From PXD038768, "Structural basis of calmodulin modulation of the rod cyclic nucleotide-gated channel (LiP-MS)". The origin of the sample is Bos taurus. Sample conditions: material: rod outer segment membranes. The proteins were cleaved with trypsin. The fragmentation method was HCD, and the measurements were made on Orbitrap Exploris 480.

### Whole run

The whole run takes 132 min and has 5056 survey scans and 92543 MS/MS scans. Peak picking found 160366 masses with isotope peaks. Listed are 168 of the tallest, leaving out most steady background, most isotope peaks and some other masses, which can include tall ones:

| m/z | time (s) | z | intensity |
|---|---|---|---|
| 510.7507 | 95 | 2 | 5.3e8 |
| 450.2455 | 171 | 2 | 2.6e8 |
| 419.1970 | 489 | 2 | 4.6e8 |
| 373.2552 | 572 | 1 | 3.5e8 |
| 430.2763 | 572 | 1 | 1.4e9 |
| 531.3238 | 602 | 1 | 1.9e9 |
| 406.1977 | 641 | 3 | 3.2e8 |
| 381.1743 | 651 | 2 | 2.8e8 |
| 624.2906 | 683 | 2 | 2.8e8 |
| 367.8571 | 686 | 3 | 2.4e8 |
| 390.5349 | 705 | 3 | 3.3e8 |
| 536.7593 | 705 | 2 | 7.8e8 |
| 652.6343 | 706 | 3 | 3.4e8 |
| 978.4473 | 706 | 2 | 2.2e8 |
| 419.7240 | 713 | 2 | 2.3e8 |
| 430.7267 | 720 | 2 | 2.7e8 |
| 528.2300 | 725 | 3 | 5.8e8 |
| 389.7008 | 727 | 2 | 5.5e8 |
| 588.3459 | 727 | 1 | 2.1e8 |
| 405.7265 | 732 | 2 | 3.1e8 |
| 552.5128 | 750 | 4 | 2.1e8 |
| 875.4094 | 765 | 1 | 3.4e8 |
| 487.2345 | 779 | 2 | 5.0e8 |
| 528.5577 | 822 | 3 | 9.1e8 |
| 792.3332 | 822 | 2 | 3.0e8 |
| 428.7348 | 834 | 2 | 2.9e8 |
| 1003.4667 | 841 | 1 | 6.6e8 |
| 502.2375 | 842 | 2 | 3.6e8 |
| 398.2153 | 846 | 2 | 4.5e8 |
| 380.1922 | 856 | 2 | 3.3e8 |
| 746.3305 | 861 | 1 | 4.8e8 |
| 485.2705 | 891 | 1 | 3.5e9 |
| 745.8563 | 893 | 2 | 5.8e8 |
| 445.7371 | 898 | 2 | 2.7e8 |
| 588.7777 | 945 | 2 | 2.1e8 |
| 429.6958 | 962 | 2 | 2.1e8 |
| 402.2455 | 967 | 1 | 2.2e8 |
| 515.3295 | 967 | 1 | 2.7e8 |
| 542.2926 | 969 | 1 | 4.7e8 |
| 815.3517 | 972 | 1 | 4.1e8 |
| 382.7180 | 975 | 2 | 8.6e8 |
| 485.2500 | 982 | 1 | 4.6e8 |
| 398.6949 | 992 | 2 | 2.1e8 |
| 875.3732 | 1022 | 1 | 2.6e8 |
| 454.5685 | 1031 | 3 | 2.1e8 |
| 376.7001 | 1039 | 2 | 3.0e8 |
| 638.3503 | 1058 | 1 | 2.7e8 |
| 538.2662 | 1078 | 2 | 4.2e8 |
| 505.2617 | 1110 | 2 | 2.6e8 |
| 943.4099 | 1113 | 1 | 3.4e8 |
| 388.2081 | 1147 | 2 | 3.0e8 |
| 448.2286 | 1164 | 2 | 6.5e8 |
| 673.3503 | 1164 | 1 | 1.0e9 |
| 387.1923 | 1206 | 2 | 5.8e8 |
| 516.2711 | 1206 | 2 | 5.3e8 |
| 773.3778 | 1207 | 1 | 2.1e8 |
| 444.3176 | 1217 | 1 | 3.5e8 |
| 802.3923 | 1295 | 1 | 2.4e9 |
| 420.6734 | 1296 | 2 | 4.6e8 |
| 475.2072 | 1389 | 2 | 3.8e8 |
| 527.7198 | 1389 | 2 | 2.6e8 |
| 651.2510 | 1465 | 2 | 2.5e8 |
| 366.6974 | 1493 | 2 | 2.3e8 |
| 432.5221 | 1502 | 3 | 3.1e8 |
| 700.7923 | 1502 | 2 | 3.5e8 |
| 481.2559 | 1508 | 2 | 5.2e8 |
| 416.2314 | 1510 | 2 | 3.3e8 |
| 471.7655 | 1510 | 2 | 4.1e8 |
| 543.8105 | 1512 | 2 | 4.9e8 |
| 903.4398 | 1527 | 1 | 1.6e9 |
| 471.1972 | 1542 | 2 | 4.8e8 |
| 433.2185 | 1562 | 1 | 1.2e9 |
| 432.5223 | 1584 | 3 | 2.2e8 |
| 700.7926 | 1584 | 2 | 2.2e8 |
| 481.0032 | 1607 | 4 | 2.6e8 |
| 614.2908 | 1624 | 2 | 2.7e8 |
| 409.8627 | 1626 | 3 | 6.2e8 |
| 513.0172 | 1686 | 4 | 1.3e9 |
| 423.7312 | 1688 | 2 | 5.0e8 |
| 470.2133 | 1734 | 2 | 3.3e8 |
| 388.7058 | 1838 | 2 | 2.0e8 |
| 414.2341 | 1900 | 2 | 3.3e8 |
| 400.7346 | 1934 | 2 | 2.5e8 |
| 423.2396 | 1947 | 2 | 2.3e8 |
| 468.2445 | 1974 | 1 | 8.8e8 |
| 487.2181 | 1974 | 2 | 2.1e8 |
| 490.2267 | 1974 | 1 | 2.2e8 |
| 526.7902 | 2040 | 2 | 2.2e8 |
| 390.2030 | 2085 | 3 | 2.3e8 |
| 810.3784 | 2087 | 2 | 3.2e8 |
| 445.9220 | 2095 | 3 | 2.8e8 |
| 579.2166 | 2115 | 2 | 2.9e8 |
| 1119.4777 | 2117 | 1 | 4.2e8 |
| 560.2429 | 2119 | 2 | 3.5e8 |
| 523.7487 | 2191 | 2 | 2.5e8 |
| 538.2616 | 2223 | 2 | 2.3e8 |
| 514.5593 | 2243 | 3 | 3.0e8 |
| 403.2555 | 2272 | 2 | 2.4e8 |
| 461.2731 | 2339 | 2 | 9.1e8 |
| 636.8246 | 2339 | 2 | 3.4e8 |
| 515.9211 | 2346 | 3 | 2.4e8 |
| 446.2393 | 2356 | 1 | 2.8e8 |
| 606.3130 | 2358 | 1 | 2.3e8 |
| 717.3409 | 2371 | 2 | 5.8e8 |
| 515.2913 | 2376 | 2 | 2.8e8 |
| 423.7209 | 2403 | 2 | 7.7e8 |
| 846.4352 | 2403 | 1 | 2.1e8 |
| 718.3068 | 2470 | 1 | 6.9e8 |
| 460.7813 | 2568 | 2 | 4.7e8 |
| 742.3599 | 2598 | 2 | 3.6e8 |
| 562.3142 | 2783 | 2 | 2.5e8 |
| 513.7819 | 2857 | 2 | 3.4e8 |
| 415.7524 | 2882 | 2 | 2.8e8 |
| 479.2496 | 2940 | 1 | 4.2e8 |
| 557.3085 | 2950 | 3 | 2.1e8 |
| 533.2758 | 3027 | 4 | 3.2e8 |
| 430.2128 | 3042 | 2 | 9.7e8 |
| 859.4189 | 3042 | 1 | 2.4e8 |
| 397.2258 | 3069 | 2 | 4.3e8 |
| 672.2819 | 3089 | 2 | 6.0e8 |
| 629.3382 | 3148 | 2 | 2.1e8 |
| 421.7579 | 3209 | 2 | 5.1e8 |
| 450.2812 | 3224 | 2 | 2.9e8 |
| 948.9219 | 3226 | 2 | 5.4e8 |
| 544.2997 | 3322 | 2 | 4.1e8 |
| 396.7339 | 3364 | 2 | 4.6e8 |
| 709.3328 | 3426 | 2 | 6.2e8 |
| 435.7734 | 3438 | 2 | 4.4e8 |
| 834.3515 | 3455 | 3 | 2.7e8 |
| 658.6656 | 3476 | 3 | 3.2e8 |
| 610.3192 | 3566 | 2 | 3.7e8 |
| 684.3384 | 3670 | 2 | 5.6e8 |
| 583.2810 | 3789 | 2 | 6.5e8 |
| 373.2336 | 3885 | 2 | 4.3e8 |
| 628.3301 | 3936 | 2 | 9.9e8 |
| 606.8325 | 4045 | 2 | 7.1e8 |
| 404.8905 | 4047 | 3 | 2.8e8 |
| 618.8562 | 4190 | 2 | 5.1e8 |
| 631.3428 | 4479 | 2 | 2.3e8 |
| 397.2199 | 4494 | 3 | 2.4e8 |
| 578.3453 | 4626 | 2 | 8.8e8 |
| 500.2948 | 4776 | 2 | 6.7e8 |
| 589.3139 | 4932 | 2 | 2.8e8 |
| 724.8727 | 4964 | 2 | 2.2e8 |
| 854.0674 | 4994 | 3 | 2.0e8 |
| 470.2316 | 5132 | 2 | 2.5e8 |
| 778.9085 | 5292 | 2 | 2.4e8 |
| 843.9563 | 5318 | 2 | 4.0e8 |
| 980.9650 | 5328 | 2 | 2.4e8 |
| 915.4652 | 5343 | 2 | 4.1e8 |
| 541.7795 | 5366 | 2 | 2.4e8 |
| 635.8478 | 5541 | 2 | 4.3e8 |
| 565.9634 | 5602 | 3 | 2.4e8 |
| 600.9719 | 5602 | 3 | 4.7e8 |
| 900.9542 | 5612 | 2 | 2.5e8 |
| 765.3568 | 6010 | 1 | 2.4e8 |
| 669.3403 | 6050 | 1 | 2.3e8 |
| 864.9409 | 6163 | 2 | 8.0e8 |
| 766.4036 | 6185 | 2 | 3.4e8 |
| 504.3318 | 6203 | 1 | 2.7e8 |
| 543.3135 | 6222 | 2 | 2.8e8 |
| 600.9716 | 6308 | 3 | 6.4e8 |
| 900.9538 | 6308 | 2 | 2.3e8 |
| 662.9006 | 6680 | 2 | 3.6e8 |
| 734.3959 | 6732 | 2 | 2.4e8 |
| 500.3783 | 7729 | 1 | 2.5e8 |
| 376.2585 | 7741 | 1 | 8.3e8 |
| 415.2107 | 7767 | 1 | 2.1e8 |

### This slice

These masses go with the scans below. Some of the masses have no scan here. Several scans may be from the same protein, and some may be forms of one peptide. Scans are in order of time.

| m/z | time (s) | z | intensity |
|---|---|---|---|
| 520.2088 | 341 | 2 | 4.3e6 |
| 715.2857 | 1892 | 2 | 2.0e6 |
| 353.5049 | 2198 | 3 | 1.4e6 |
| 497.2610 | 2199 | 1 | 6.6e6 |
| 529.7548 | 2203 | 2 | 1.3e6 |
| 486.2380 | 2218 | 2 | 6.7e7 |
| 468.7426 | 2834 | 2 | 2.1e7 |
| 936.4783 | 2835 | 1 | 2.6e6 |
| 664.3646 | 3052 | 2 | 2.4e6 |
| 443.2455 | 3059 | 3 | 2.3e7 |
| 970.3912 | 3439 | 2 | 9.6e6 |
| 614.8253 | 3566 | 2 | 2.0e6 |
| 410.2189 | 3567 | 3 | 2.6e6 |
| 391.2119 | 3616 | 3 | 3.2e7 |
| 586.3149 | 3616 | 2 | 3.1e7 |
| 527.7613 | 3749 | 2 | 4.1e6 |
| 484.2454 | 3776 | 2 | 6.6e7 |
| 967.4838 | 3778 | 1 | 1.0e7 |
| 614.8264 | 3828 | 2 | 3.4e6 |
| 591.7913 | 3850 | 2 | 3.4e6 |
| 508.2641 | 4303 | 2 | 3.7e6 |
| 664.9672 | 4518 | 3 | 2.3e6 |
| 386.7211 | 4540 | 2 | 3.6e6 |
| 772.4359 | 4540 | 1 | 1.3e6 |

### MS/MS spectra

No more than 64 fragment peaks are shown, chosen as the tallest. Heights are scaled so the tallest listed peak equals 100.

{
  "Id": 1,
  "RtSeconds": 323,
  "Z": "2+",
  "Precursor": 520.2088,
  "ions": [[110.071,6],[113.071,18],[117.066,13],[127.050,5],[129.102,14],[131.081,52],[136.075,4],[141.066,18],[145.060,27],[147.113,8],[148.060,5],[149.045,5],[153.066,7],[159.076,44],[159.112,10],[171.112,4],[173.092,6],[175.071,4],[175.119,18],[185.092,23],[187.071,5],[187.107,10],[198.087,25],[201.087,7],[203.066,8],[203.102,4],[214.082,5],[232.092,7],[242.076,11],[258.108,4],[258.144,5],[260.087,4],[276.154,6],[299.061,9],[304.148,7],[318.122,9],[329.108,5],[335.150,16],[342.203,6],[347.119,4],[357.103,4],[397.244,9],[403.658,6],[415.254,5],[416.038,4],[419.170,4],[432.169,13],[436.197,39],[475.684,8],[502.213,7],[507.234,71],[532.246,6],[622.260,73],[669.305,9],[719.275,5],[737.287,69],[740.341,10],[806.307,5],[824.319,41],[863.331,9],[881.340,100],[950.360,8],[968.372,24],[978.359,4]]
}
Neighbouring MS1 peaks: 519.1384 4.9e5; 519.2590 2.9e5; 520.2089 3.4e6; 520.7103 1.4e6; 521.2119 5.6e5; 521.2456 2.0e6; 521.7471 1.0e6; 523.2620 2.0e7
Ions assigned:
- 175.119: y1
- 335.150: y2
- 436.197: y3
- 507.234: y4
- 622.260: y5
- 737.287: y6
- 824.319: y7
- 881.340: y8
- 968.372: y9
- 159.076: b2
- 318.122: y2-17
- 419.170: y3-17
- 719.275: y6-18
- 806.307: y7-18
- 403.658: y7-18^2
- 863.331: y8-18
- 432.169: y8-18^2
- 950.360: y9-18
- 475.684: y9-18^2
- 141.066: b2-18
- 198.087: b3-18
- 131.081: a2
- 117.066: internal SG-28
- 127.050: internal SG-18
- 145.060: internal SG
- 173.092: internal AT
- 175.071: internal SD-28
- 187.071: internal DA
- 203.066: internal SD
- 214.082: internal SGS-18
- 232.092: internal SGS
- 242.076: internal GSD-18
- 260.087: internal GSD
- 347.119: internal SGSD
Match: ASGSDDATC(cam)R
Conf.: near certain
From: Guanine nucleotide-binding protein subunit beta-5 (GNB5, A0AAA9TXR3)

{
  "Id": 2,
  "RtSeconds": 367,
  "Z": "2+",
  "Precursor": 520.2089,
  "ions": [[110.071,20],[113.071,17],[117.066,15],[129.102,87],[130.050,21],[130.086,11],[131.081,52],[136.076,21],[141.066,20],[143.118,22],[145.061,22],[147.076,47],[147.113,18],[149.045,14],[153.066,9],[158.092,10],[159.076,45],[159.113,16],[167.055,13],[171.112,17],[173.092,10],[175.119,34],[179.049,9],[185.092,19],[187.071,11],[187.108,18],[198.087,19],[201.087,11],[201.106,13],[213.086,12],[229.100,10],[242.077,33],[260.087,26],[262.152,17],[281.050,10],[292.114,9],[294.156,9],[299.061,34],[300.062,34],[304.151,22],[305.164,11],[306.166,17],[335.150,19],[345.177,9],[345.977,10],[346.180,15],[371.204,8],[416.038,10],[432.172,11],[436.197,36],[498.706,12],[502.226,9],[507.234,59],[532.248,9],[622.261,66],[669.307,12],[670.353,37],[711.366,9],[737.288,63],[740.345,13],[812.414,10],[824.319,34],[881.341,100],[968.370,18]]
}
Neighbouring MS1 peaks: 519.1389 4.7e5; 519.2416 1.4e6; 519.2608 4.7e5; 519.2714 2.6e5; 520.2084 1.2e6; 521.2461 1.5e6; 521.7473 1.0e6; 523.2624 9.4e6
The same precursor as scan 1. Recurring here: that scan's y2, y3, y4, y5, y6, y7, y8 and y9.
Ions assigned:
- 175.119: y1
- 335.150: y2
- 436.197: y3
- 507.234: y4
- 622.261: y5
- 737.288: y6
- 824.319: y7
- 881.341: y8
- 968.370: y9
- 159.076: b2
- 158.092: y1-17
- 432.172: y8-18^2
- 141.066: b2-18
- 198.087: b3-18
- 131.081: a2
- 117.066: internal SG-28
- 145.061: internal SG
- 173.092: internal AT
- 187.071: internal DA
- 242.077: internal GSD-18
- 260.087: internal GSD
Match: ASGSDDATC(cam)R
Conf.: near certain
From: Guanine nucleotide-binding protein subunit beta-5 (GNB5, A0AAA9TXR3)

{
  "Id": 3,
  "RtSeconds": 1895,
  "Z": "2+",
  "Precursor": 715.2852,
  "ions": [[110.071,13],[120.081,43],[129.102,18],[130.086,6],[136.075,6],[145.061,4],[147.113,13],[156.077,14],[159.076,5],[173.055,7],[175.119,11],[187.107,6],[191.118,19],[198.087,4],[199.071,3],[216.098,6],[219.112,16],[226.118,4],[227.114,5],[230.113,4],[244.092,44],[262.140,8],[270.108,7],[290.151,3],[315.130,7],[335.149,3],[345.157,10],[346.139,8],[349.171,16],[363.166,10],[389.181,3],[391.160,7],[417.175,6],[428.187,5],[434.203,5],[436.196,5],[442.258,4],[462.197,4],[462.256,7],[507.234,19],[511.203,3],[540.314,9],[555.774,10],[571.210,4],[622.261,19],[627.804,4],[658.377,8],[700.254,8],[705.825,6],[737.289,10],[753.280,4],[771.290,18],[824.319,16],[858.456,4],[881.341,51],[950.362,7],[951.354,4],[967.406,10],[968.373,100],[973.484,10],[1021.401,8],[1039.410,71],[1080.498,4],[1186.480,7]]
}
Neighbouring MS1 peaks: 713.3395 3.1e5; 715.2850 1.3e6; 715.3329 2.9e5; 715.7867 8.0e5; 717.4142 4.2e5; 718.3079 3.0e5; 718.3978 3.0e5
Compared with scan 2, the neutral mass is about 390.15 Da heavier. The peaks in common include scan 2's y2, y3, y4, y5, y6, y7, y8 and y9.
Ions assigned:
- 175.119: y1
- 335.149: y2
- 436.196: y3
- 507.234: y4
- 622.261: y5
- 737.289: y6
- 824.319: y7
- 881.341: y8
- 968.373: y9
- 1039.410: y10
- 1186.480: y11
- 173.055: b2
- 244.092: b3
- 391.160: b4
- 462.197: b5
- 950.362: y9-18
- 951.354: y9-17
- 1021.401: y10-18
- 511.203: y10-18^2
- 145.061: a2
- 216.098: a3
- 363.166: a4
- 434.203: a5
- 159.076: internal AS
- 191.118: internal AF-28
- 219.112: internal AF
- 290.151: internal AFA
- 120.081: immonium F
Match: GDAFASGSDDATC(cam)R
Conf.: near certain
From: Guanine nucleotide-binding protein subunit beta-5 (GNB5, A0AAA9TXR3)

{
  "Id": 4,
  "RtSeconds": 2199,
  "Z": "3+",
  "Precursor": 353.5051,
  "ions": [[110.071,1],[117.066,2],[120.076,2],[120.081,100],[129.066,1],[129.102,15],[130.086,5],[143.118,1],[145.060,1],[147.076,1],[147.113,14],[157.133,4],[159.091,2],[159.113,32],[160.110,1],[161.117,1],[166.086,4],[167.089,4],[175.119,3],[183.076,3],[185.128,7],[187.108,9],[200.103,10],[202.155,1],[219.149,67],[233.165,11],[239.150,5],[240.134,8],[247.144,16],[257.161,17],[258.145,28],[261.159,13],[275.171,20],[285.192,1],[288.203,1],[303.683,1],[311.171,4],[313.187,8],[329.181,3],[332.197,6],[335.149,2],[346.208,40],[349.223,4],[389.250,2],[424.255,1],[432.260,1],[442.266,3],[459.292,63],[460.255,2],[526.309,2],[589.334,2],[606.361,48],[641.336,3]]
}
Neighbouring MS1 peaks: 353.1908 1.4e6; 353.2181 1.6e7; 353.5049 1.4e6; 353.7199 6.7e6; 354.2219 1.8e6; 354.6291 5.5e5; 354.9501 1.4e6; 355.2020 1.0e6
Ions assigned:
- 175.119: y1
- 288.203: y2
- 389.250: y3
- 526.309: y4
- 641.336: y5
- 145.060: b2
- 117.066: a2
- 110.071: immonium H
- 159.091: immonium W
Match: SGSWDHTLR
Conf.: likely
From: Guanine nucleotide-binding protein subunit beta-5 (GNB5, A0AAA9TXR3), if the peptide is right

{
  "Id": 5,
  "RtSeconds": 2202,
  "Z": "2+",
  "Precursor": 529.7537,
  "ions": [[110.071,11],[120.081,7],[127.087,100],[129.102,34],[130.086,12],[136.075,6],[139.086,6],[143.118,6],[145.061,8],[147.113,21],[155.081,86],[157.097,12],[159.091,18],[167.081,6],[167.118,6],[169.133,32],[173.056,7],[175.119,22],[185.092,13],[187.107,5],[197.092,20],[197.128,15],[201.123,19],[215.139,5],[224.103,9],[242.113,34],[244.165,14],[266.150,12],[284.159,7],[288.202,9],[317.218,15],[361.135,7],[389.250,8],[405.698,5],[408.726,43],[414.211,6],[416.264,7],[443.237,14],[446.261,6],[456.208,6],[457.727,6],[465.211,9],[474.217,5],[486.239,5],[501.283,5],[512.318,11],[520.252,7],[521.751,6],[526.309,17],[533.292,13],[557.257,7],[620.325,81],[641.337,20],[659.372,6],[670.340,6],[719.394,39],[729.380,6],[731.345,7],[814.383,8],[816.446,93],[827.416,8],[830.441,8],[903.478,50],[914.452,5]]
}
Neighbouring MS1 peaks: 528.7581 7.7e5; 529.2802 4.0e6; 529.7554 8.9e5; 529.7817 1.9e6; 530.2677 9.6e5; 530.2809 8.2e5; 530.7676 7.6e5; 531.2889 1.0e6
Ions assigned:
- 175.119: y1
- 288.202: y2
- 389.250: y3
- 526.309: y4
- 641.337: y5
- 827.416: y6
- 414.211: y6^2
- 914.452: y7
- 457.727: y7^2
- 486.239: y8^2
- 145.061: b2
- 405.698: y6-17^2
- 110.071: immonium H
- 159.091: immonium W
Match: SGSWDHTLR
Conf.: very likely
From: Guanine nucleotide-binding protein subunit beta-5 (GNB5, A0AAA9TXR3)

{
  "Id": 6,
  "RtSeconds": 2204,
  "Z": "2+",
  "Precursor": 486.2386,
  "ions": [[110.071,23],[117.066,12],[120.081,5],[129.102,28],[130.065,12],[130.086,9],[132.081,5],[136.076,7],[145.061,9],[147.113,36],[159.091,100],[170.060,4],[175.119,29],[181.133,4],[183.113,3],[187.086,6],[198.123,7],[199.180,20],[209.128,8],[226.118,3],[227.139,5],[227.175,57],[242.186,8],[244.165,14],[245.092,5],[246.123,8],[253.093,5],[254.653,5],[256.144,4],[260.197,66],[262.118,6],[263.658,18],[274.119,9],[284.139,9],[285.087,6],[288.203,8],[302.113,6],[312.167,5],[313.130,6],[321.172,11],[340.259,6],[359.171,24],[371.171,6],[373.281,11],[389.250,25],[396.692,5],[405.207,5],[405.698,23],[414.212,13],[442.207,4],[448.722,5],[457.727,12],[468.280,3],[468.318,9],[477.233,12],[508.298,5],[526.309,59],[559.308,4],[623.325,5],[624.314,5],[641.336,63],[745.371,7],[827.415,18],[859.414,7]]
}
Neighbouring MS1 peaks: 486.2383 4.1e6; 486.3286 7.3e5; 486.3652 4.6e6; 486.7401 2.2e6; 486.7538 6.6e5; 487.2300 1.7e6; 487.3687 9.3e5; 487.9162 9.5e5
Relative to scan 5, the neutral mass is about 87.03 Da lighter. The peaks in common include scan 5's y1, y2, y3, y4, y5, y6, y6^2 and y7^2.
Ions assigned:
- 175.119: y1
- 288.203: y2
- 389.250: y3
- 526.309: y4
- 263.658: y4^2
- 641.336: y5
- 321.172: y5^2
- 827.415: y6
- 414.212: y6^2
- 457.727: y7^2
- 145.061: b2
- 508.298: y4-18
- 254.653: y4-18^2
- 623.325: y5-18
- 624.314: y5-17
- 312.167: y5-18^2
- 405.207: y6-18^2
- 405.698: y6-17^2
- 448.722: y7-18^2
- 313.130: b3-18
- 117.066: a2
- 477.233: parent-18^2
- 246.123: internal SW-28
- 253.093: internal DH
- 274.119: internal SW
- 302.113: internal WD
- 110.071: immonium H
- 159.091: immonium W
Match: GSWDHTLR
Conf.: near certain
From: Guanine nucleotide-binding protein subunit beta-5 (GNB5, A0AAA9TXR3)

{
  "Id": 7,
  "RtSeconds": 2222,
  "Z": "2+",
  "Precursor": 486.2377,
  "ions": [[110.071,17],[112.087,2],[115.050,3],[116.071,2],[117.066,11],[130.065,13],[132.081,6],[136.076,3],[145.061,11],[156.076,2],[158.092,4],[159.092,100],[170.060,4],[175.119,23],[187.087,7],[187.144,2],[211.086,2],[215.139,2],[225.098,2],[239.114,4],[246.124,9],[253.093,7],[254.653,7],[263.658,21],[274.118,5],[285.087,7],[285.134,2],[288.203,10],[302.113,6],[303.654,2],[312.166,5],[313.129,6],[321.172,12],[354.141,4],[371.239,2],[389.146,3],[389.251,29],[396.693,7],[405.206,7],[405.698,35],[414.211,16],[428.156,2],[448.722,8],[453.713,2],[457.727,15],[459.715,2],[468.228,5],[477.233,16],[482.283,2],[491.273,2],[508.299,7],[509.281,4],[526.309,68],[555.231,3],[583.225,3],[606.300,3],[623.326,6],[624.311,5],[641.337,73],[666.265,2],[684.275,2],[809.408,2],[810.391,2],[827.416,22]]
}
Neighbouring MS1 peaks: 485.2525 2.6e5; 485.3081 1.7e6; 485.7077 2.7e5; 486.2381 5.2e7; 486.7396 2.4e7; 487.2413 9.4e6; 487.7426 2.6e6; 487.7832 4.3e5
Same precursor as scan 6 and at about the same time. Shared peaks include scan 6's y3, y4, y4^2, y5, y5^2, y6, y6^2 and y7^2.
Ions assigned:
- 175.119: y1
- 288.203: y2
- 389.251: y3
- 526.309: y4
- 263.658: y4^2
- 641.337: y5
- 321.172: y5^2
- 827.416: y6
- 414.211: y6^2
- 457.727: y7^2
- 145.061: b2
- 583.225: b5
- 684.275: b6
- 158.092: y1-17
- 371.239: y3-18
- 508.299: y4-18
- 509.281: y4-17
- 254.653: y4-18^2
- 623.326: y5-18
- 624.311: y5-17
- 312.166: y5-18^2
- 809.408: y6-18
- 810.391: y6-17
- 405.206: y6-18^2
- 405.698: y6-17^2
- 448.722: y7-18^2
- 313.129: b3-18
- 428.156: b4-18
- 666.265: b6-18
- 117.066: a2
- 555.231: a5
- 477.233: parent-18^2
- 187.144: internal TL-28
- 215.139: internal TL
- 225.098: internal DH-28
- 239.114: internal HT
- 246.124: internal SW-28
- 253.093: internal DH
- 274.118: internal SW
- 302.113: internal WD
- 354.141: internal DHT
- 389.146: internal SWD
- 110.071: immonium H
- 112.087: immonium R-17
- 159.092: immonium W
Match: GSWDHTLR
Conf.: near certain
From: Guanine nucleotide-binding protein subunit beta-5 (GNB5, A0AAA9TXR3)

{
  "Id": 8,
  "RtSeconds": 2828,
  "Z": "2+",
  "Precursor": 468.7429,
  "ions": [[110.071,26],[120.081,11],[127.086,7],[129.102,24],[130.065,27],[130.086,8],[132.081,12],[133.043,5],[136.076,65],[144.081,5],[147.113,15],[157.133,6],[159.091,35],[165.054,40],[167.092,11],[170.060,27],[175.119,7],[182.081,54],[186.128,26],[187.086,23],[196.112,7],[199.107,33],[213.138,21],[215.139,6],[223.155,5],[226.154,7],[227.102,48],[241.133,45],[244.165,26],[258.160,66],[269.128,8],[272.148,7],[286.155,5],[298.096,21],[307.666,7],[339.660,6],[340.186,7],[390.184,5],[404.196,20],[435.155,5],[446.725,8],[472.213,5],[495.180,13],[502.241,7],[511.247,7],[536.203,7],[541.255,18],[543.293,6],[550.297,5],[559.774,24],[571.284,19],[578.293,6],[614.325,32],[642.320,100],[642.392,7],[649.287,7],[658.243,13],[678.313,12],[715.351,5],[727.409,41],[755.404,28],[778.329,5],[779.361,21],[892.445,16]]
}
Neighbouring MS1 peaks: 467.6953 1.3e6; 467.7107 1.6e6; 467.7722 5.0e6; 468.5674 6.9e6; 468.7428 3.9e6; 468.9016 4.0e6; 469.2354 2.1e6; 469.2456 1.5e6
Ions assigned:
- 182.081: y1
- 472.213: b4
- 571.284: b5
- 642.320: b6
- 755.404: b7
- 614.325: a6
- 727.409: a7
- 136.076: immonium Y
Match: ADREVAIY
Conf.: very likely
From: Guanine nucleotide-binding protein subunit beta-5 (GNB5, A0AAA9TXR3)

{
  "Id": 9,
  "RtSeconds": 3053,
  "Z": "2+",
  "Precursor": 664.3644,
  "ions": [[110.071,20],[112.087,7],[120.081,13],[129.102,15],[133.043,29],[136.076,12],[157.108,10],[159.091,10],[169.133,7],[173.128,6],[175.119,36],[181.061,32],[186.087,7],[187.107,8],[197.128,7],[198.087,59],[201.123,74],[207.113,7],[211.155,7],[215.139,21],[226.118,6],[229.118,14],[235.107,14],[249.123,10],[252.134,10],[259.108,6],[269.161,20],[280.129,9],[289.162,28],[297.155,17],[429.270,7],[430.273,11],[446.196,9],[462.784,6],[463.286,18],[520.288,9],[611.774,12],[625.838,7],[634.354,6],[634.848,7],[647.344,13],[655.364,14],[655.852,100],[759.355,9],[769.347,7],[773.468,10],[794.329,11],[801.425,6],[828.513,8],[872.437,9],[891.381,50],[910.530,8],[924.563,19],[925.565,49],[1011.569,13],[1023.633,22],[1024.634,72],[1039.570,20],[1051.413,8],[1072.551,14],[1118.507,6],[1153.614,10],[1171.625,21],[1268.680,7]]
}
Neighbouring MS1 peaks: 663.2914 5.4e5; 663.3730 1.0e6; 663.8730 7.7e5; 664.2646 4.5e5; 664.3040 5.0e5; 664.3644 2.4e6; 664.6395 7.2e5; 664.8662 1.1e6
Ions assigned:
- 175.119: y1
- 289.162: y2
- 759.355: y6
- 872.437: y7
- 1072.551: y9
- 1171.625: y10
- 773.468: b7
- 910.530: b8
- 1039.570: b9
- 520.288: b9^2
- 1153.614: b10
- 157.108: y1-18
- 1011.569: a9
- 655.364: parent-18^2
- 655.852: parent-17^2
- 110.071: immonium H
- 112.087: immonium R-17
- 120.081: immonium F
Match: RVSILFGHENR
Conf.: near certain
From: Guanine nucleotide-binding protein subunit beta-5 (GNB5, A0AAA9TXR3)

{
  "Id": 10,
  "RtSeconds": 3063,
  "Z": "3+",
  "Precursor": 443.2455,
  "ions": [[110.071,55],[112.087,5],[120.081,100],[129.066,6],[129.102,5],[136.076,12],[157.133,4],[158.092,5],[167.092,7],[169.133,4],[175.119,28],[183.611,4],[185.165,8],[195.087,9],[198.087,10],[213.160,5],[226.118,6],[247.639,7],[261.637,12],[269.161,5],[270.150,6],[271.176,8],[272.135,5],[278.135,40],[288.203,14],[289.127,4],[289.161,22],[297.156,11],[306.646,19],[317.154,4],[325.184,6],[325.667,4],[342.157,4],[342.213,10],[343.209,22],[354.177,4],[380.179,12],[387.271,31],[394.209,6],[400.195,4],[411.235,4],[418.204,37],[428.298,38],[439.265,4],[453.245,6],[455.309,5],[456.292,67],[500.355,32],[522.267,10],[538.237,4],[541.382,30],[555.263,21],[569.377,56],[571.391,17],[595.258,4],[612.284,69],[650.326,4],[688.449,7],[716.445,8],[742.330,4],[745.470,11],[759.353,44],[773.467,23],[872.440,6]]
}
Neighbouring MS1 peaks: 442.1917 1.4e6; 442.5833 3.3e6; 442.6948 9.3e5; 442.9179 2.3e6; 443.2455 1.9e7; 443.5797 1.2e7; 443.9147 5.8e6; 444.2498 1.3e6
The same neutral mass as scan 9, at another charge and at about the same time. Shared peaks include scan 9's b7, y1, y2, y6 and y7.
Ions assigned:
- 175.119: y1
- 289.161: y2
- 418.204: y3
- 555.263: y4
- 278.135: y4^2
- 612.284: y5
- 306.646: y5^2
- 759.353: y6
- 380.179: y6^2
- 872.440: y7
- 343.209: b3
- 456.292: b4
- 569.377: b5
- 716.445: b6
- 773.467: b7
- 158.092: y1-17
- 272.135: y2-17
- 400.195: y3-18
- 538.237: y4-17
- 595.258: y5-17
- 742.330: y6-17
- 120.081: b2-17^2
- 439.265: b4-17
- 428.298: a4
- 541.382: a5
- 688.449: a6
- 745.470: a7
- 167.092: internal GH-28
- 195.087: internal GH
- 342.157: internal FGH
- 110.071: immonium H
- 112.087: immonium R-17
Match: RVSILFGHENR
Conf.: near certain
From: Guanine nucleotide-binding protein subunit beta-5 (GNB5, A0AAA9TXR3)

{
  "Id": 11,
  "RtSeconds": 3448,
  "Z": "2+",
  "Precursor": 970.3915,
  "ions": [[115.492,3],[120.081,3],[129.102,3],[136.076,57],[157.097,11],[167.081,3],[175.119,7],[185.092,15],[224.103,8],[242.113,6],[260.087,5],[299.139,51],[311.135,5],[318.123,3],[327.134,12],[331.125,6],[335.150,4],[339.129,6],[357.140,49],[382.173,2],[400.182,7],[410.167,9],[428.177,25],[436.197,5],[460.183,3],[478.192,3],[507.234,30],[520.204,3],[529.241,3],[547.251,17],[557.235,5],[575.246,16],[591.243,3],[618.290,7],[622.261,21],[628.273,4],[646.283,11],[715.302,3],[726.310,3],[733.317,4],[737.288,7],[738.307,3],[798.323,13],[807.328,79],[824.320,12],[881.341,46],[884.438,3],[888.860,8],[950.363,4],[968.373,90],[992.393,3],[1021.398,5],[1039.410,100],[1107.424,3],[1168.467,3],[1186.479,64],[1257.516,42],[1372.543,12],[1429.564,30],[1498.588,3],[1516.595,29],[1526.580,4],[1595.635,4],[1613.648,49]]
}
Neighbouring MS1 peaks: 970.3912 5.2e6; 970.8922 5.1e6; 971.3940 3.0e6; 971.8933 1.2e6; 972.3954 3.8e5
Against scan 3, this peptide measures about 510.21 Da heavier. The peaks in common include that scan's y4, y5, y6, y7, y8, y9, y10 and y11.
Ions assigned:
- 175.119: y1
- 335.150: y2
- 436.197: y3
- 507.234: y4
- 622.261: y5
- 737.288: y6
- 824.320: y7
- 881.341: y8
- 968.373: y9
- 1039.410: y10
- 520.204: y10^2
- 1186.479: y11
- 1257.516: y12
- 1372.543: y13
- 1429.564: y14
- 1516.595: y15
- 1613.648: y16
- 807.328: y16^2
- 888.860: y17^2
- 327.134: b2
- 318.123: y2-17
- 950.363: y9-18
- 1021.398: y10-18
- 1168.467: y11-18
- 1498.588: y15-18
- 1595.635: y16-18
- 798.323: y16-18^2
- 299.139: a2
- 157.097: internal PS-28
- 167.081: internal PS-18
- 185.092: internal PS
- 224.103: internal PSG-18
- 242.113: internal PSG
- 260.087: internal SGD
- 331.125: internal SGDA
- 357.140: internal PSGD
- 428.177: internal PSGDA
- 575.246: internal PSGDAF
- 120.081: immonium F
- 136.076: immonium Y
Match: YYPSGDAFASGSDDATC(cam)R
Conf.: near certain
From: Guanine nucleotide-binding protein subunit beta-5 (GNB5, A0AAA9TXR3)

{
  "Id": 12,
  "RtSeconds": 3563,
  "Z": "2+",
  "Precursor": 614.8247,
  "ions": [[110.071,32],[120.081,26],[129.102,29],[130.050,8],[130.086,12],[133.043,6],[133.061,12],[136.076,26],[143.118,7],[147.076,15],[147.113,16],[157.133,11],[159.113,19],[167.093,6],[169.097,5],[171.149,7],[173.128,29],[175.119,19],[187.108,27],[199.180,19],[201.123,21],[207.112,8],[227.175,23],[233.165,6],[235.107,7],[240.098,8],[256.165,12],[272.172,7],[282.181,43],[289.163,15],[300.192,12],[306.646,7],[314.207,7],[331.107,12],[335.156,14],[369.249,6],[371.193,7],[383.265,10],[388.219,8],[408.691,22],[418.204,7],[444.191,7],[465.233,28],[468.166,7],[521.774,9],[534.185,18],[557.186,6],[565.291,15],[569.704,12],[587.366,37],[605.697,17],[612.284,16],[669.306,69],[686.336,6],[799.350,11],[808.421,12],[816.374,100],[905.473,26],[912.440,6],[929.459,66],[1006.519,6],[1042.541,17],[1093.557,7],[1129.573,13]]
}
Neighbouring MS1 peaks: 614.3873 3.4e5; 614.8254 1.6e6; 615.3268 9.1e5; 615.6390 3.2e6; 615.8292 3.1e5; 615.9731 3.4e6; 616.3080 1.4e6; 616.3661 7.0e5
Relative to scan 10, this peptide measures about 99.08 Da lighter. The peaks in common include that scan's y1, y2 and y3.
Ions assigned:
- 175.119: y1
- 289.163: y2
- 418.204: y3
- 612.284: y4
- 669.306: y5
- 335.156: y5^2
- 816.374: y6
- 408.691: y6^2
- 929.459: y7
- 465.233: y7^2
- 1042.541: y8
- 521.774: y8^2
- 1129.573: y9
- 565.291: y9^2
- 187.108: b2
- 300.192: b3
- 799.350: y6-17
- 912.440: y7-17
- 169.097: b2-18
- 282.181: b3-18
- 159.113: a2
- 173.128: internal SI-28
- 199.180: internal IL-28
- 201.123: internal SI
- 227.175: internal IL
- 314.207: internal SIL
- 110.071: immonium H
- 120.081: immonium F
Match: VSILFGH(cam)ENR
Conf.: likely
From: Guanine nucleotide-binding protein subunit beta-5 (GNB5, A0AAA9TXR3), if the peptide is right

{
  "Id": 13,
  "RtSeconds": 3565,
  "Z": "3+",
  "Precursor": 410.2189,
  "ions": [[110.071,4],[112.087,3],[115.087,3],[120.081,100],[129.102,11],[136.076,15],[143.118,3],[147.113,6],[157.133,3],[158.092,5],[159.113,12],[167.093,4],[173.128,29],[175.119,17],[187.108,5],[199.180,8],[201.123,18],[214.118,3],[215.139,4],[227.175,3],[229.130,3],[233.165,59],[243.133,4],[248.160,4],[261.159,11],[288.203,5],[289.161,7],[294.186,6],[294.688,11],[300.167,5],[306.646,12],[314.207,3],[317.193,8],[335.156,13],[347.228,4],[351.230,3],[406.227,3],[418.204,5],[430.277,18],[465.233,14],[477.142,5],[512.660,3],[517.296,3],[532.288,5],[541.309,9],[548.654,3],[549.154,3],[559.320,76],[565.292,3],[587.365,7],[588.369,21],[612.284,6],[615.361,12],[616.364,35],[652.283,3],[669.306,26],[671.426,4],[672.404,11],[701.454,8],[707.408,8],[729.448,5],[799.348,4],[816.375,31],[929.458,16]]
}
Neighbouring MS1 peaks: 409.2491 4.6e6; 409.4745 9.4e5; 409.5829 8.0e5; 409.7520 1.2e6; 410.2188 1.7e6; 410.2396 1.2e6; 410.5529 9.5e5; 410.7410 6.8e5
Against scan 10, the neutral mass is about 99.08 Da lighter. Shared peaks include scan 10's y1, y2 and y3.
Ions assigned:
- 175.119: y1
- 289.161: y2
- 418.204: y3
- 612.284: y4
- 306.646: y4^2
- 669.306: y5
- 335.156: y5^2
- 816.375: y6
- 929.458: y7
- 465.233: y7^2
- 565.292: y9^2
- 187.108: b2
- 406.227: b7^2
- 158.092: y1-17
- 652.283: y5-17
- 799.348: y6-17
- 159.113: a2
- 314.207: internal SIL
- 110.071: immonium H
- 112.087: immonium R-17
- 120.081: immonium F
Match: VSILFGH(cam)ENR
Conf.: very likely
From: Guanine nucleotide-binding protein subunit beta-5 (GNB5, A0AAA9TXR3)

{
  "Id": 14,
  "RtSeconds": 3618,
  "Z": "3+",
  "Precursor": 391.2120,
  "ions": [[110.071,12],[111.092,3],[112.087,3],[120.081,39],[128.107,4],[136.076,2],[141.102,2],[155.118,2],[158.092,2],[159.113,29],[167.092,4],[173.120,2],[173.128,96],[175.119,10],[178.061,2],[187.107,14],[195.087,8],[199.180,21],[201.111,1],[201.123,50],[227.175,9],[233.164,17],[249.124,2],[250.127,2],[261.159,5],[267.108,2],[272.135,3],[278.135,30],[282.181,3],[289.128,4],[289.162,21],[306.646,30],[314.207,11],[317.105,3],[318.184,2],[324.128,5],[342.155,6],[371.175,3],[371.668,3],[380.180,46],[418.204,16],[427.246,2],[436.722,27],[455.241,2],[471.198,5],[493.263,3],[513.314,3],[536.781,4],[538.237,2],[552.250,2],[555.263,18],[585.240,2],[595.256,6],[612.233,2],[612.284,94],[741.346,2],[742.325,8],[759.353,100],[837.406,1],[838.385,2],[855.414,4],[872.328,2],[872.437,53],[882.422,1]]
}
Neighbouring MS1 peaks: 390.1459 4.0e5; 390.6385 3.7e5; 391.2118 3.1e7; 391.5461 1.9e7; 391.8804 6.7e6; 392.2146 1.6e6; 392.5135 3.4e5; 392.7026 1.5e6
Against scan 13, this peptide measures about 57.02 Da lighter. The peaks in common include that scan's b2, y1, y2 and y3. Shifted by that mass, divided by the ion's charge: that scan's y4 to 555.263, y4^2 to 278.135, y5 to 612.284, y5^2 to 306.646, y6 to 759.353.
Ions assigned:
- 175.119: y1
- 289.162: y2
- 418.204: y3
- 555.263: y4
- 278.135: y4^2
- 612.284: y5
- 306.646: y5^2
- 759.353: y6
- 380.180: y6^2
- 872.437: y7
- 436.722: y7^2
- 493.263: y8^2
- 536.781: y9^2
- 187.107: b2
- 158.092: y1-17
- 272.135: y2-17
- 538.237: y4-17
- 595.256: y5-17
- 741.346: y6-18
- 742.325: y6-17
- 371.175: y6-18^2
- 371.668: y6-17^2
- 855.414: y7-17
- 282.181: b3-18
- 159.113: a2
- 167.092: internal GH-28
- 173.128: internal SI-28
- 195.087: internal GH
- 199.180: internal IL-28
- 201.123: internal SI
- 227.175: internal IL
- 233.164: internal LF-28
- 261.159: internal LF
- 267.108: internal HE
- 314.207: internal SIL
- 318.184: internal LFG
- 324.128: internal GHE
- 342.155: internal FGH
- 455.241: internal LFGH
- 471.198: internal FGHE
- 110.071: immonium H
- 112.087: immonium R-17
- 120.081: immonium F
Match: VSILFGHENR
Conf.: near certain
From: Guanine nucleotide-binding protein subunit beta-5 (GNB5, A0AAA9TXR3)

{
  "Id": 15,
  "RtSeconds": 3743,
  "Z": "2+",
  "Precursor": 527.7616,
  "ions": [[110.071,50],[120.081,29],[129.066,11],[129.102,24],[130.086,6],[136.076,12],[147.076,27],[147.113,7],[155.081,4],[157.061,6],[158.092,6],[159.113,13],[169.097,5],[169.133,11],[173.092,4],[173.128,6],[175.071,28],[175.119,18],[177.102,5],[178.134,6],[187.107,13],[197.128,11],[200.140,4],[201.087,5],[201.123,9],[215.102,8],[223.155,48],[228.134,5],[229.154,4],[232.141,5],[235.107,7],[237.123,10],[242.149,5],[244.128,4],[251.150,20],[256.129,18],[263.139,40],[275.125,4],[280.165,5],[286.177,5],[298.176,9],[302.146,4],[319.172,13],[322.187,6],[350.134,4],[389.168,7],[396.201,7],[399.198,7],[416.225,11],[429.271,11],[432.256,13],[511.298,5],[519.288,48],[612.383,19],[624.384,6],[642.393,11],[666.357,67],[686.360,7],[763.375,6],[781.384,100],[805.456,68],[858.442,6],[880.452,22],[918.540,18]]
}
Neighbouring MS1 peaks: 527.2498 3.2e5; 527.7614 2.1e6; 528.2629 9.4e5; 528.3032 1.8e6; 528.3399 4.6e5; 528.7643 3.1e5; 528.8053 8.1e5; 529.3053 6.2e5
Ions assigned:
- 175.119: y1
- 232.141: y2
- 319.172: y3
- 432.256: y4
- 519.288: y5
- 666.357: y6
- 781.384: y7
- 880.452: y8
- 175.071: b2
- 389.168: b4
- 158.092: y1-17
- 302.146: y3-17
- 763.375: y7-18
- 157.061: b2-18
- 256.129: b3-18
- 147.076: a2
- 159.113: internal SV-28
- 169.097: internal SV-18
- 173.128: internal SL-28
- 187.107: internal SV
- 201.123: internal SL
- 215.102: internal VD
- 235.107: internal FS
- 350.134: internal DFS
- 120.081: immonium F
Match: SSVDFSLSGR
Conf.: near certain
From: Guanine nucleotide-binding protein subunit beta-5 (GNB5, A0AAA9TXR3)

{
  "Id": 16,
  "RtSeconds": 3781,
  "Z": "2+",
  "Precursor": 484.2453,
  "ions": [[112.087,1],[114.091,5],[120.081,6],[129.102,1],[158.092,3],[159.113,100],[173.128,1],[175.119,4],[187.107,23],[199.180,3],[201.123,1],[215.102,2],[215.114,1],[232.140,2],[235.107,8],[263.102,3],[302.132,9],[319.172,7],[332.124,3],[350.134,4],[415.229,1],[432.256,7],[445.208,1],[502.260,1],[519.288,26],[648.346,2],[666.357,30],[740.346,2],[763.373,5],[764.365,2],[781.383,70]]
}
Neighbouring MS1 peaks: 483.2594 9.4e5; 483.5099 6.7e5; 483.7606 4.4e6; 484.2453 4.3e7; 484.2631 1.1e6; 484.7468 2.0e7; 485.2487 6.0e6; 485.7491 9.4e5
Against scan 15, the neutral mass is about 87.03 Da lighter. Shared peaks include scan 15's y1, y2, y3, y4, y5, y6 and y7. Shifted by that mass: that scan's b4 to 302.132 (b3 here).
Ions assigned:
- 175.119: y1
- 232.140: y2
- 319.172: y3
- 432.256: y4
- 519.288: y5
- 666.357: y6
- 781.383: y7
- 187.107: b2
- 302.132: b3
- 158.092: y1-17
- 215.114: y2-17
- 415.229: y4-17
- 502.260: y5-17
- 648.346: y6-18
- 763.373: y7-18
- 159.113: a2
- 173.128: internal SL-28
- 201.123: internal SL
- 215.102: internal VD
- 235.107: internal FS
- 263.102: internal DF
- 332.124: internal DFS-18
- 350.134: internal DFS
- 112.087: immonium R-17
- 120.081: immonium F
Match: SVDFSLSGR
Conf.: near certain
From: Guanine nucleotide-binding protein subunit beta-5 (GNB5, A0AAA9TXR3)

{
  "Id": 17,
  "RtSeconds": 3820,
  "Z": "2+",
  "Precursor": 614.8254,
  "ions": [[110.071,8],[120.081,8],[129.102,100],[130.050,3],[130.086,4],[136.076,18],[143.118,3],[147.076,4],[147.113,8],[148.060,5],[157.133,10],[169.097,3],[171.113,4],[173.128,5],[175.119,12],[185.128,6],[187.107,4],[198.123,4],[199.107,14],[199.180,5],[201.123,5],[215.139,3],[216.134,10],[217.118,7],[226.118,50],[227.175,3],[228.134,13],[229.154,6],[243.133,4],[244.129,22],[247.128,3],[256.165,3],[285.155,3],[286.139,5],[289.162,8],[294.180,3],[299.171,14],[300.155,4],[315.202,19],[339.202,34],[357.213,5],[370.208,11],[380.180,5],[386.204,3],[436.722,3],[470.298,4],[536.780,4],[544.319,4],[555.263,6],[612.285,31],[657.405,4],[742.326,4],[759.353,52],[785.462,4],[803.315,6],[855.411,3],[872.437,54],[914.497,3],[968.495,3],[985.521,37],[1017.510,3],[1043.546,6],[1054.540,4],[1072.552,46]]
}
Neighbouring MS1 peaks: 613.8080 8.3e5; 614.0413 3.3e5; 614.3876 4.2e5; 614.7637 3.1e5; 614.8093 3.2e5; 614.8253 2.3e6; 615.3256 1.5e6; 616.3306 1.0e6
Against scan 14, the neutral mass is about 57.02 Da heavier. Recurring here: that scan's y2, y4, y5, y6, y6^2, y7, y7^2 and y9^2. Shifted by that mass: scan 14's b2 to 244.129.
Ions assigned:
- 175.119: y1
- 289.162: y2
- 555.263: y4
- 612.285: y5
- 759.353: y6
- 380.180: y6^2
- 872.437: y7
- 436.722: y7^2
- 985.521: y8
- 1072.552: y9
- 536.780: y9^2
- 244.129: b2
- 357.213: b3
- 470.298: b4
- 1054.540: b9
- 742.326: y6-17
- 855.411: y7-17
- 968.495: y8-17
- 226.118: b2-18
- 339.202: b3-18
- 129.102: a1
- 216.134: a2
- 173.128: internal SI-28
- 199.180: internal IL-28
- 201.123: internal SI
- 227.175: internal IL
- 110.071: immonium H
- 120.081: immonium F
Match: (cam)-VSILFGHENR
Conf.: likely
From: Guanine nucleotide-binding protein subunit beta-5 (GNB5, A0AAA9TXR3), if the peptide is right

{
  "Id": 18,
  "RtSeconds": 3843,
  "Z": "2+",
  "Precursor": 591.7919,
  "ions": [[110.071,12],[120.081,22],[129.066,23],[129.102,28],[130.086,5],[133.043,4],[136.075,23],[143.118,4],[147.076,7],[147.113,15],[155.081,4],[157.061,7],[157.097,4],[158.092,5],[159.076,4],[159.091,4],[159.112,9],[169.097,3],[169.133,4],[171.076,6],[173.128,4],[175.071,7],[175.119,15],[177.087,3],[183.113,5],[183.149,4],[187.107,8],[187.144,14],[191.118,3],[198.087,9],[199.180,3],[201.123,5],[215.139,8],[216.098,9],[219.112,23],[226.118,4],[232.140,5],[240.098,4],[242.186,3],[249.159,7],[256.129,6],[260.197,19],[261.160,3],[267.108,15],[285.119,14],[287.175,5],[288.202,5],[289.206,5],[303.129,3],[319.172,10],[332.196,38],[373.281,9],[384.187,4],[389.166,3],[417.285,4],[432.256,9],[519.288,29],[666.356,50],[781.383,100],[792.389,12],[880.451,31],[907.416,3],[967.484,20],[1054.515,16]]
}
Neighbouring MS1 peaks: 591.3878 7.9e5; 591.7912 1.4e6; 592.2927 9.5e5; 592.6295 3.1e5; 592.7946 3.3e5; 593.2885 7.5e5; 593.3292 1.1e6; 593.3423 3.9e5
Relative to scan 15, the neutral mass is about 128.06 Da heavier. Shared peaks include that scan's y1, y2, y3, y4, y5, y6, y7 and y8. Moved by the same mass: scan 15's b2 to 303.129 (b4 here).
Ions assigned:
- 175.119: y1
- 232.140: y2
- 319.172: y3
- 432.256: y4
- 519.288: y5
- 666.356: y6
- 781.383: y7
- 880.451: y8
- 967.484: y9
- 1054.515: y10
- 129.066: b2
- 216.098: b3
- 303.129: b4
- 158.092: y1-17
- 198.087: b3-18
- 285.119: b4-18
- 384.187: b5-18
- 147.076: internal SS-28
- 157.061: internal SS-18
- 159.076: internal AS
- 159.112: internal SV-28
- 169.097: internal SV-18
- 173.128: internal SL-28
- 175.071: internal SS
- 183.113: internal SL-18
- 187.107: internal SV
- 201.123: internal SL
- 389.166: internal SSVD
- 120.081: immonium F
Match: GASSVDFSLSGR
Conf.: near certain
From: Guanine nucleotide-binding protein subunit beta-5 (GNB5, A0AAA9TXR3)

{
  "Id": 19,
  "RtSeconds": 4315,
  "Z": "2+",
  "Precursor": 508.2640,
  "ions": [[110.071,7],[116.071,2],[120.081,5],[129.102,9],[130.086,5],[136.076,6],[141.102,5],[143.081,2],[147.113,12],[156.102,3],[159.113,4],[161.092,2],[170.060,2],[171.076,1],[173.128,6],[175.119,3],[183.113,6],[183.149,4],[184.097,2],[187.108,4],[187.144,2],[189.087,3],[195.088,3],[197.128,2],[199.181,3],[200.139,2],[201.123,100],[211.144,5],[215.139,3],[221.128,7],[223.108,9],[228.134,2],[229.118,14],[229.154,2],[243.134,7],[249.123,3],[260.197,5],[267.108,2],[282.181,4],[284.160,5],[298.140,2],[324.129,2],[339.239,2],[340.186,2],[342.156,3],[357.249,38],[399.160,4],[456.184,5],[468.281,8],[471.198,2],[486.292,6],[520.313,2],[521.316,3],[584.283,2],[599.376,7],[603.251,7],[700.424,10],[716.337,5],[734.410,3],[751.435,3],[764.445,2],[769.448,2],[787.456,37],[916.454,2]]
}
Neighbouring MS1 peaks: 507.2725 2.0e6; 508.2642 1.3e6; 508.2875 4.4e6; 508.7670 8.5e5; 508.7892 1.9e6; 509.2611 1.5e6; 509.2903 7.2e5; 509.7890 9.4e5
Against scan 14, the neutral mass is about 156.10 Da lighter. Recurring here: scan 14's b2. Shifted by that mass: that scan's y4 to 399.160 (y3 here), y5 to 456.184 (y4 here), y6 to 603.251 (y5 here), y7 to 716.337 (y6 here).
Ions assigned:
- 399.160: y3
- 456.184: y4
- 603.251: y5
- 716.337: y6
- 916.454: y8
- 187.108: b2
- 282.181: b3-18
- 159.113: a2
- 110.071: immonium H
- 120.081: immonium F
Match: VSILFGHEN
Conf.: very likely
From: Guanine nucleotide-binding protein subunit beta-5 (GNB5, A0AAA9TXR3)

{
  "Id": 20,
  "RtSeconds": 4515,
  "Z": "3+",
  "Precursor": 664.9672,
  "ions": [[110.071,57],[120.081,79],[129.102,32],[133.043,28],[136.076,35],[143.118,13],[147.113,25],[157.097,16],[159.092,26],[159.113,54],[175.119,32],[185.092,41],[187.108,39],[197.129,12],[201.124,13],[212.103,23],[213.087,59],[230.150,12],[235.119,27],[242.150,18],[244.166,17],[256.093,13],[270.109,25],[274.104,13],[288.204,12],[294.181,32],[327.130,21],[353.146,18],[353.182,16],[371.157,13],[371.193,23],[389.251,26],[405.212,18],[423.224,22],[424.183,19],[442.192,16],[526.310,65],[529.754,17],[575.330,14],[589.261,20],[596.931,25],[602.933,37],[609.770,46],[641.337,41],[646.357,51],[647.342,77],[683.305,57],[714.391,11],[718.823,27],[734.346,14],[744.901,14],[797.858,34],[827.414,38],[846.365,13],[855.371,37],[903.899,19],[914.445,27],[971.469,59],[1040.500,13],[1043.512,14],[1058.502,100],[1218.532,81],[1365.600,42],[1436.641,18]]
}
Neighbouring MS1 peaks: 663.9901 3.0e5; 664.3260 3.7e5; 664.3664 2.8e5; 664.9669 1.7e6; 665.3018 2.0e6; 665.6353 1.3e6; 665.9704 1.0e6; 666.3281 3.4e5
Relative to scan 5, the neutral mass is about 934.39 Da heavier. Recurring here: that scan's y1, y2, y3, y4, y5, y6 and y7.
Ions assigned:
- 175.119: y1
- 288.204: y2
- 389.251: y3
- 526.310: y4
- 641.337: y5
- 827.414: y6
- 914.445: y7
- 971.469: y8
- 1058.502: y9
- 529.754: y9^2
- 1218.532: y10
- 609.770: y10^2
- 1365.600: y11
- 683.305: y11^2
- 1436.641: y12
- 718.823: y12^2
- 797.858: y14^2
- 855.371: y15^2
- 903.899: y16^2
- 602.933: y16^3
- 187.108: b2
- 1040.500: y9-18
- 846.365: y15-18^2
- 159.113: a2
- 157.097: internal SP-28
- 185.092: internal SP
- 213.087: internal PD
- 256.093: internal DGT-18
- 270.109: internal PDG
- 274.104: internal DGT
- 371.157: internal PDGT
- 442.192: internal PDGTA
- 589.261: internal PDGTAF
- 110.071: immonium H
- 120.081: immonium F
- 133.043: immonium C(cam)
- 159.092: immonium W
Match: VSPDGTAFC(cam)SGSWDHTLR
Conf.: near certain
From: Guanine nucleotide-binding protein subunit beta-5 (GNB5, A0AAA9TXR3)

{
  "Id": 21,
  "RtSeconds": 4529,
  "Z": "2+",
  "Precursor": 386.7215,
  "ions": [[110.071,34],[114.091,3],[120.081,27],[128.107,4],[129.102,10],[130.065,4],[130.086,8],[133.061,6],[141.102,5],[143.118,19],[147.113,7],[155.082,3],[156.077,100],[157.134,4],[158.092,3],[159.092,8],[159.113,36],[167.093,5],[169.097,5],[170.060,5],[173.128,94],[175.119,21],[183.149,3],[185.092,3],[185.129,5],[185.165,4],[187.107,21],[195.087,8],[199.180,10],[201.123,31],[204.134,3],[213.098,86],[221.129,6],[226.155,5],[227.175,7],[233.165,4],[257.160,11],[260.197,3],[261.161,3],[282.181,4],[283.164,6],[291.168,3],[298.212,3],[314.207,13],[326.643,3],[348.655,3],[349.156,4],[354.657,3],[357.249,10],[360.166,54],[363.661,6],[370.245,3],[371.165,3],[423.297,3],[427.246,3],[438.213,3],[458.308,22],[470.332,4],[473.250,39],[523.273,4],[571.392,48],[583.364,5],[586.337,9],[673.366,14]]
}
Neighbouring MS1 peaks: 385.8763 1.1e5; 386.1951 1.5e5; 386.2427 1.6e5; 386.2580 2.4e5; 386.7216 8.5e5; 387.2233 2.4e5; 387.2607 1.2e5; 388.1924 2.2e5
Compared with scan 19, the neutral mass is about 243.09 Da lighter. Shared peaks include that scan's b2. Moved by the same mass: that scan's y3 to 156.077 (y1 here), y4 to 213.098 (y2 here), y5 to 360.166 (y3 here), y6 to 473.250 (y4 here), y8 to 673.366 (y6 here).
Ions assigned:
- 156.077: y1
- 213.098: y2
- 360.166: y3
- 473.250: y4
- 586.337: y5
- 673.366: y6
- 187.107: b2
- 195.087: y2-18
- 169.097: b2-18
- 282.181: b3-18
- 159.113: a2
- 173.128: internal SI-28
- 199.180: internal IL-28
- 201.123: internal SI
- 227.175: internal IL
- 233.165: internal LF-28
- 261.161: internal LF
- 314.207: internal SIL
- 110.071: immonium H
- 120.081: immonium F
Match: VSILFGH
Conf.: near certain
From: Guanine nucleotide-binding protein subunit beta-5 (GNB5, A0AAA9TXR3)

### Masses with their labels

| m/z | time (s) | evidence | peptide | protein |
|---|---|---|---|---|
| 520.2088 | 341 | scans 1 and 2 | ASGSDDATC(cam)R | GNB5 |
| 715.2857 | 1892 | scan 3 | GDAFASGSDDATC(cam)R | GNB5 |
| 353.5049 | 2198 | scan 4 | SGSWDHTLR (uncertain) | GNB5, if the peptide is right |
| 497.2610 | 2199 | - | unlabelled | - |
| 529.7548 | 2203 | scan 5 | SGSWDHTLR | GNB5 |
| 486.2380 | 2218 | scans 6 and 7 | GSWDHTLR | GNB5 |
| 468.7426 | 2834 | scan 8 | ADREVAIY | GNB5 |
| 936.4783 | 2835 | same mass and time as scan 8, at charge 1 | ADREVAIY | GNB5 |
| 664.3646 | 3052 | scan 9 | RVSILFGHENR | GNB5 |
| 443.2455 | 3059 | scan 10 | RVSILFGHENR | GNB5 |
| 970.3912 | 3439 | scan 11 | YYPSGDAFASGSDDATC(cam)R | GNB5 |
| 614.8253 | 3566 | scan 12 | VSILFGH(cam)ENR (uncertain) | GNB5, if the peptide is right |
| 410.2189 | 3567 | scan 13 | VSILFGH(cam)ENR | GNB5 |
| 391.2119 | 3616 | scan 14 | VSILFGHENR | GNB5 |
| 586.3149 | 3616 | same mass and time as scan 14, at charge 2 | VSILFGHENR | GNB5 |
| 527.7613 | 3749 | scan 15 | SSVDFSLSGR | GNB5 |
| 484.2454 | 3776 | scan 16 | SVDFSLSGR | GNB5 |
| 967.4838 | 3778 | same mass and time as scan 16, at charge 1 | SVDFSLSGR | GNB5 |
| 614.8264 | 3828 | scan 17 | (cam)-VSILFGHENR (uncertain) | GNB5, if the peptide is right |
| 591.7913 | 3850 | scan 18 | GASSVDFSLSGR | GNB5 |
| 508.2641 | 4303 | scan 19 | VSILFGHEN | GNB5 |
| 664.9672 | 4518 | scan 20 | VSPDGTAFC(cam)SGSWDHTLR | GNB5 |
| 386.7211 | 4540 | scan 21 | VSILFGH | GNB5 |
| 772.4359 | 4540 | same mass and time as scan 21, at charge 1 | VSILFGH | GNB5 |

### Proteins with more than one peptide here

- Scans 1, 2, 3, 5, 6, 7, 8, 9, 10, 11, 13, 14, 15, 16, 18, 19, 20 and 21: 14 peptides of Guanine nucleotide-binding protein subunit beta-5 (GNB5, A0AAA9TXR3). These scans cover residues 288-305, 311-318, 326-337, 358-368 and 374-391 of its 394 residues. Scans 4, 12 and 17 may belong here too.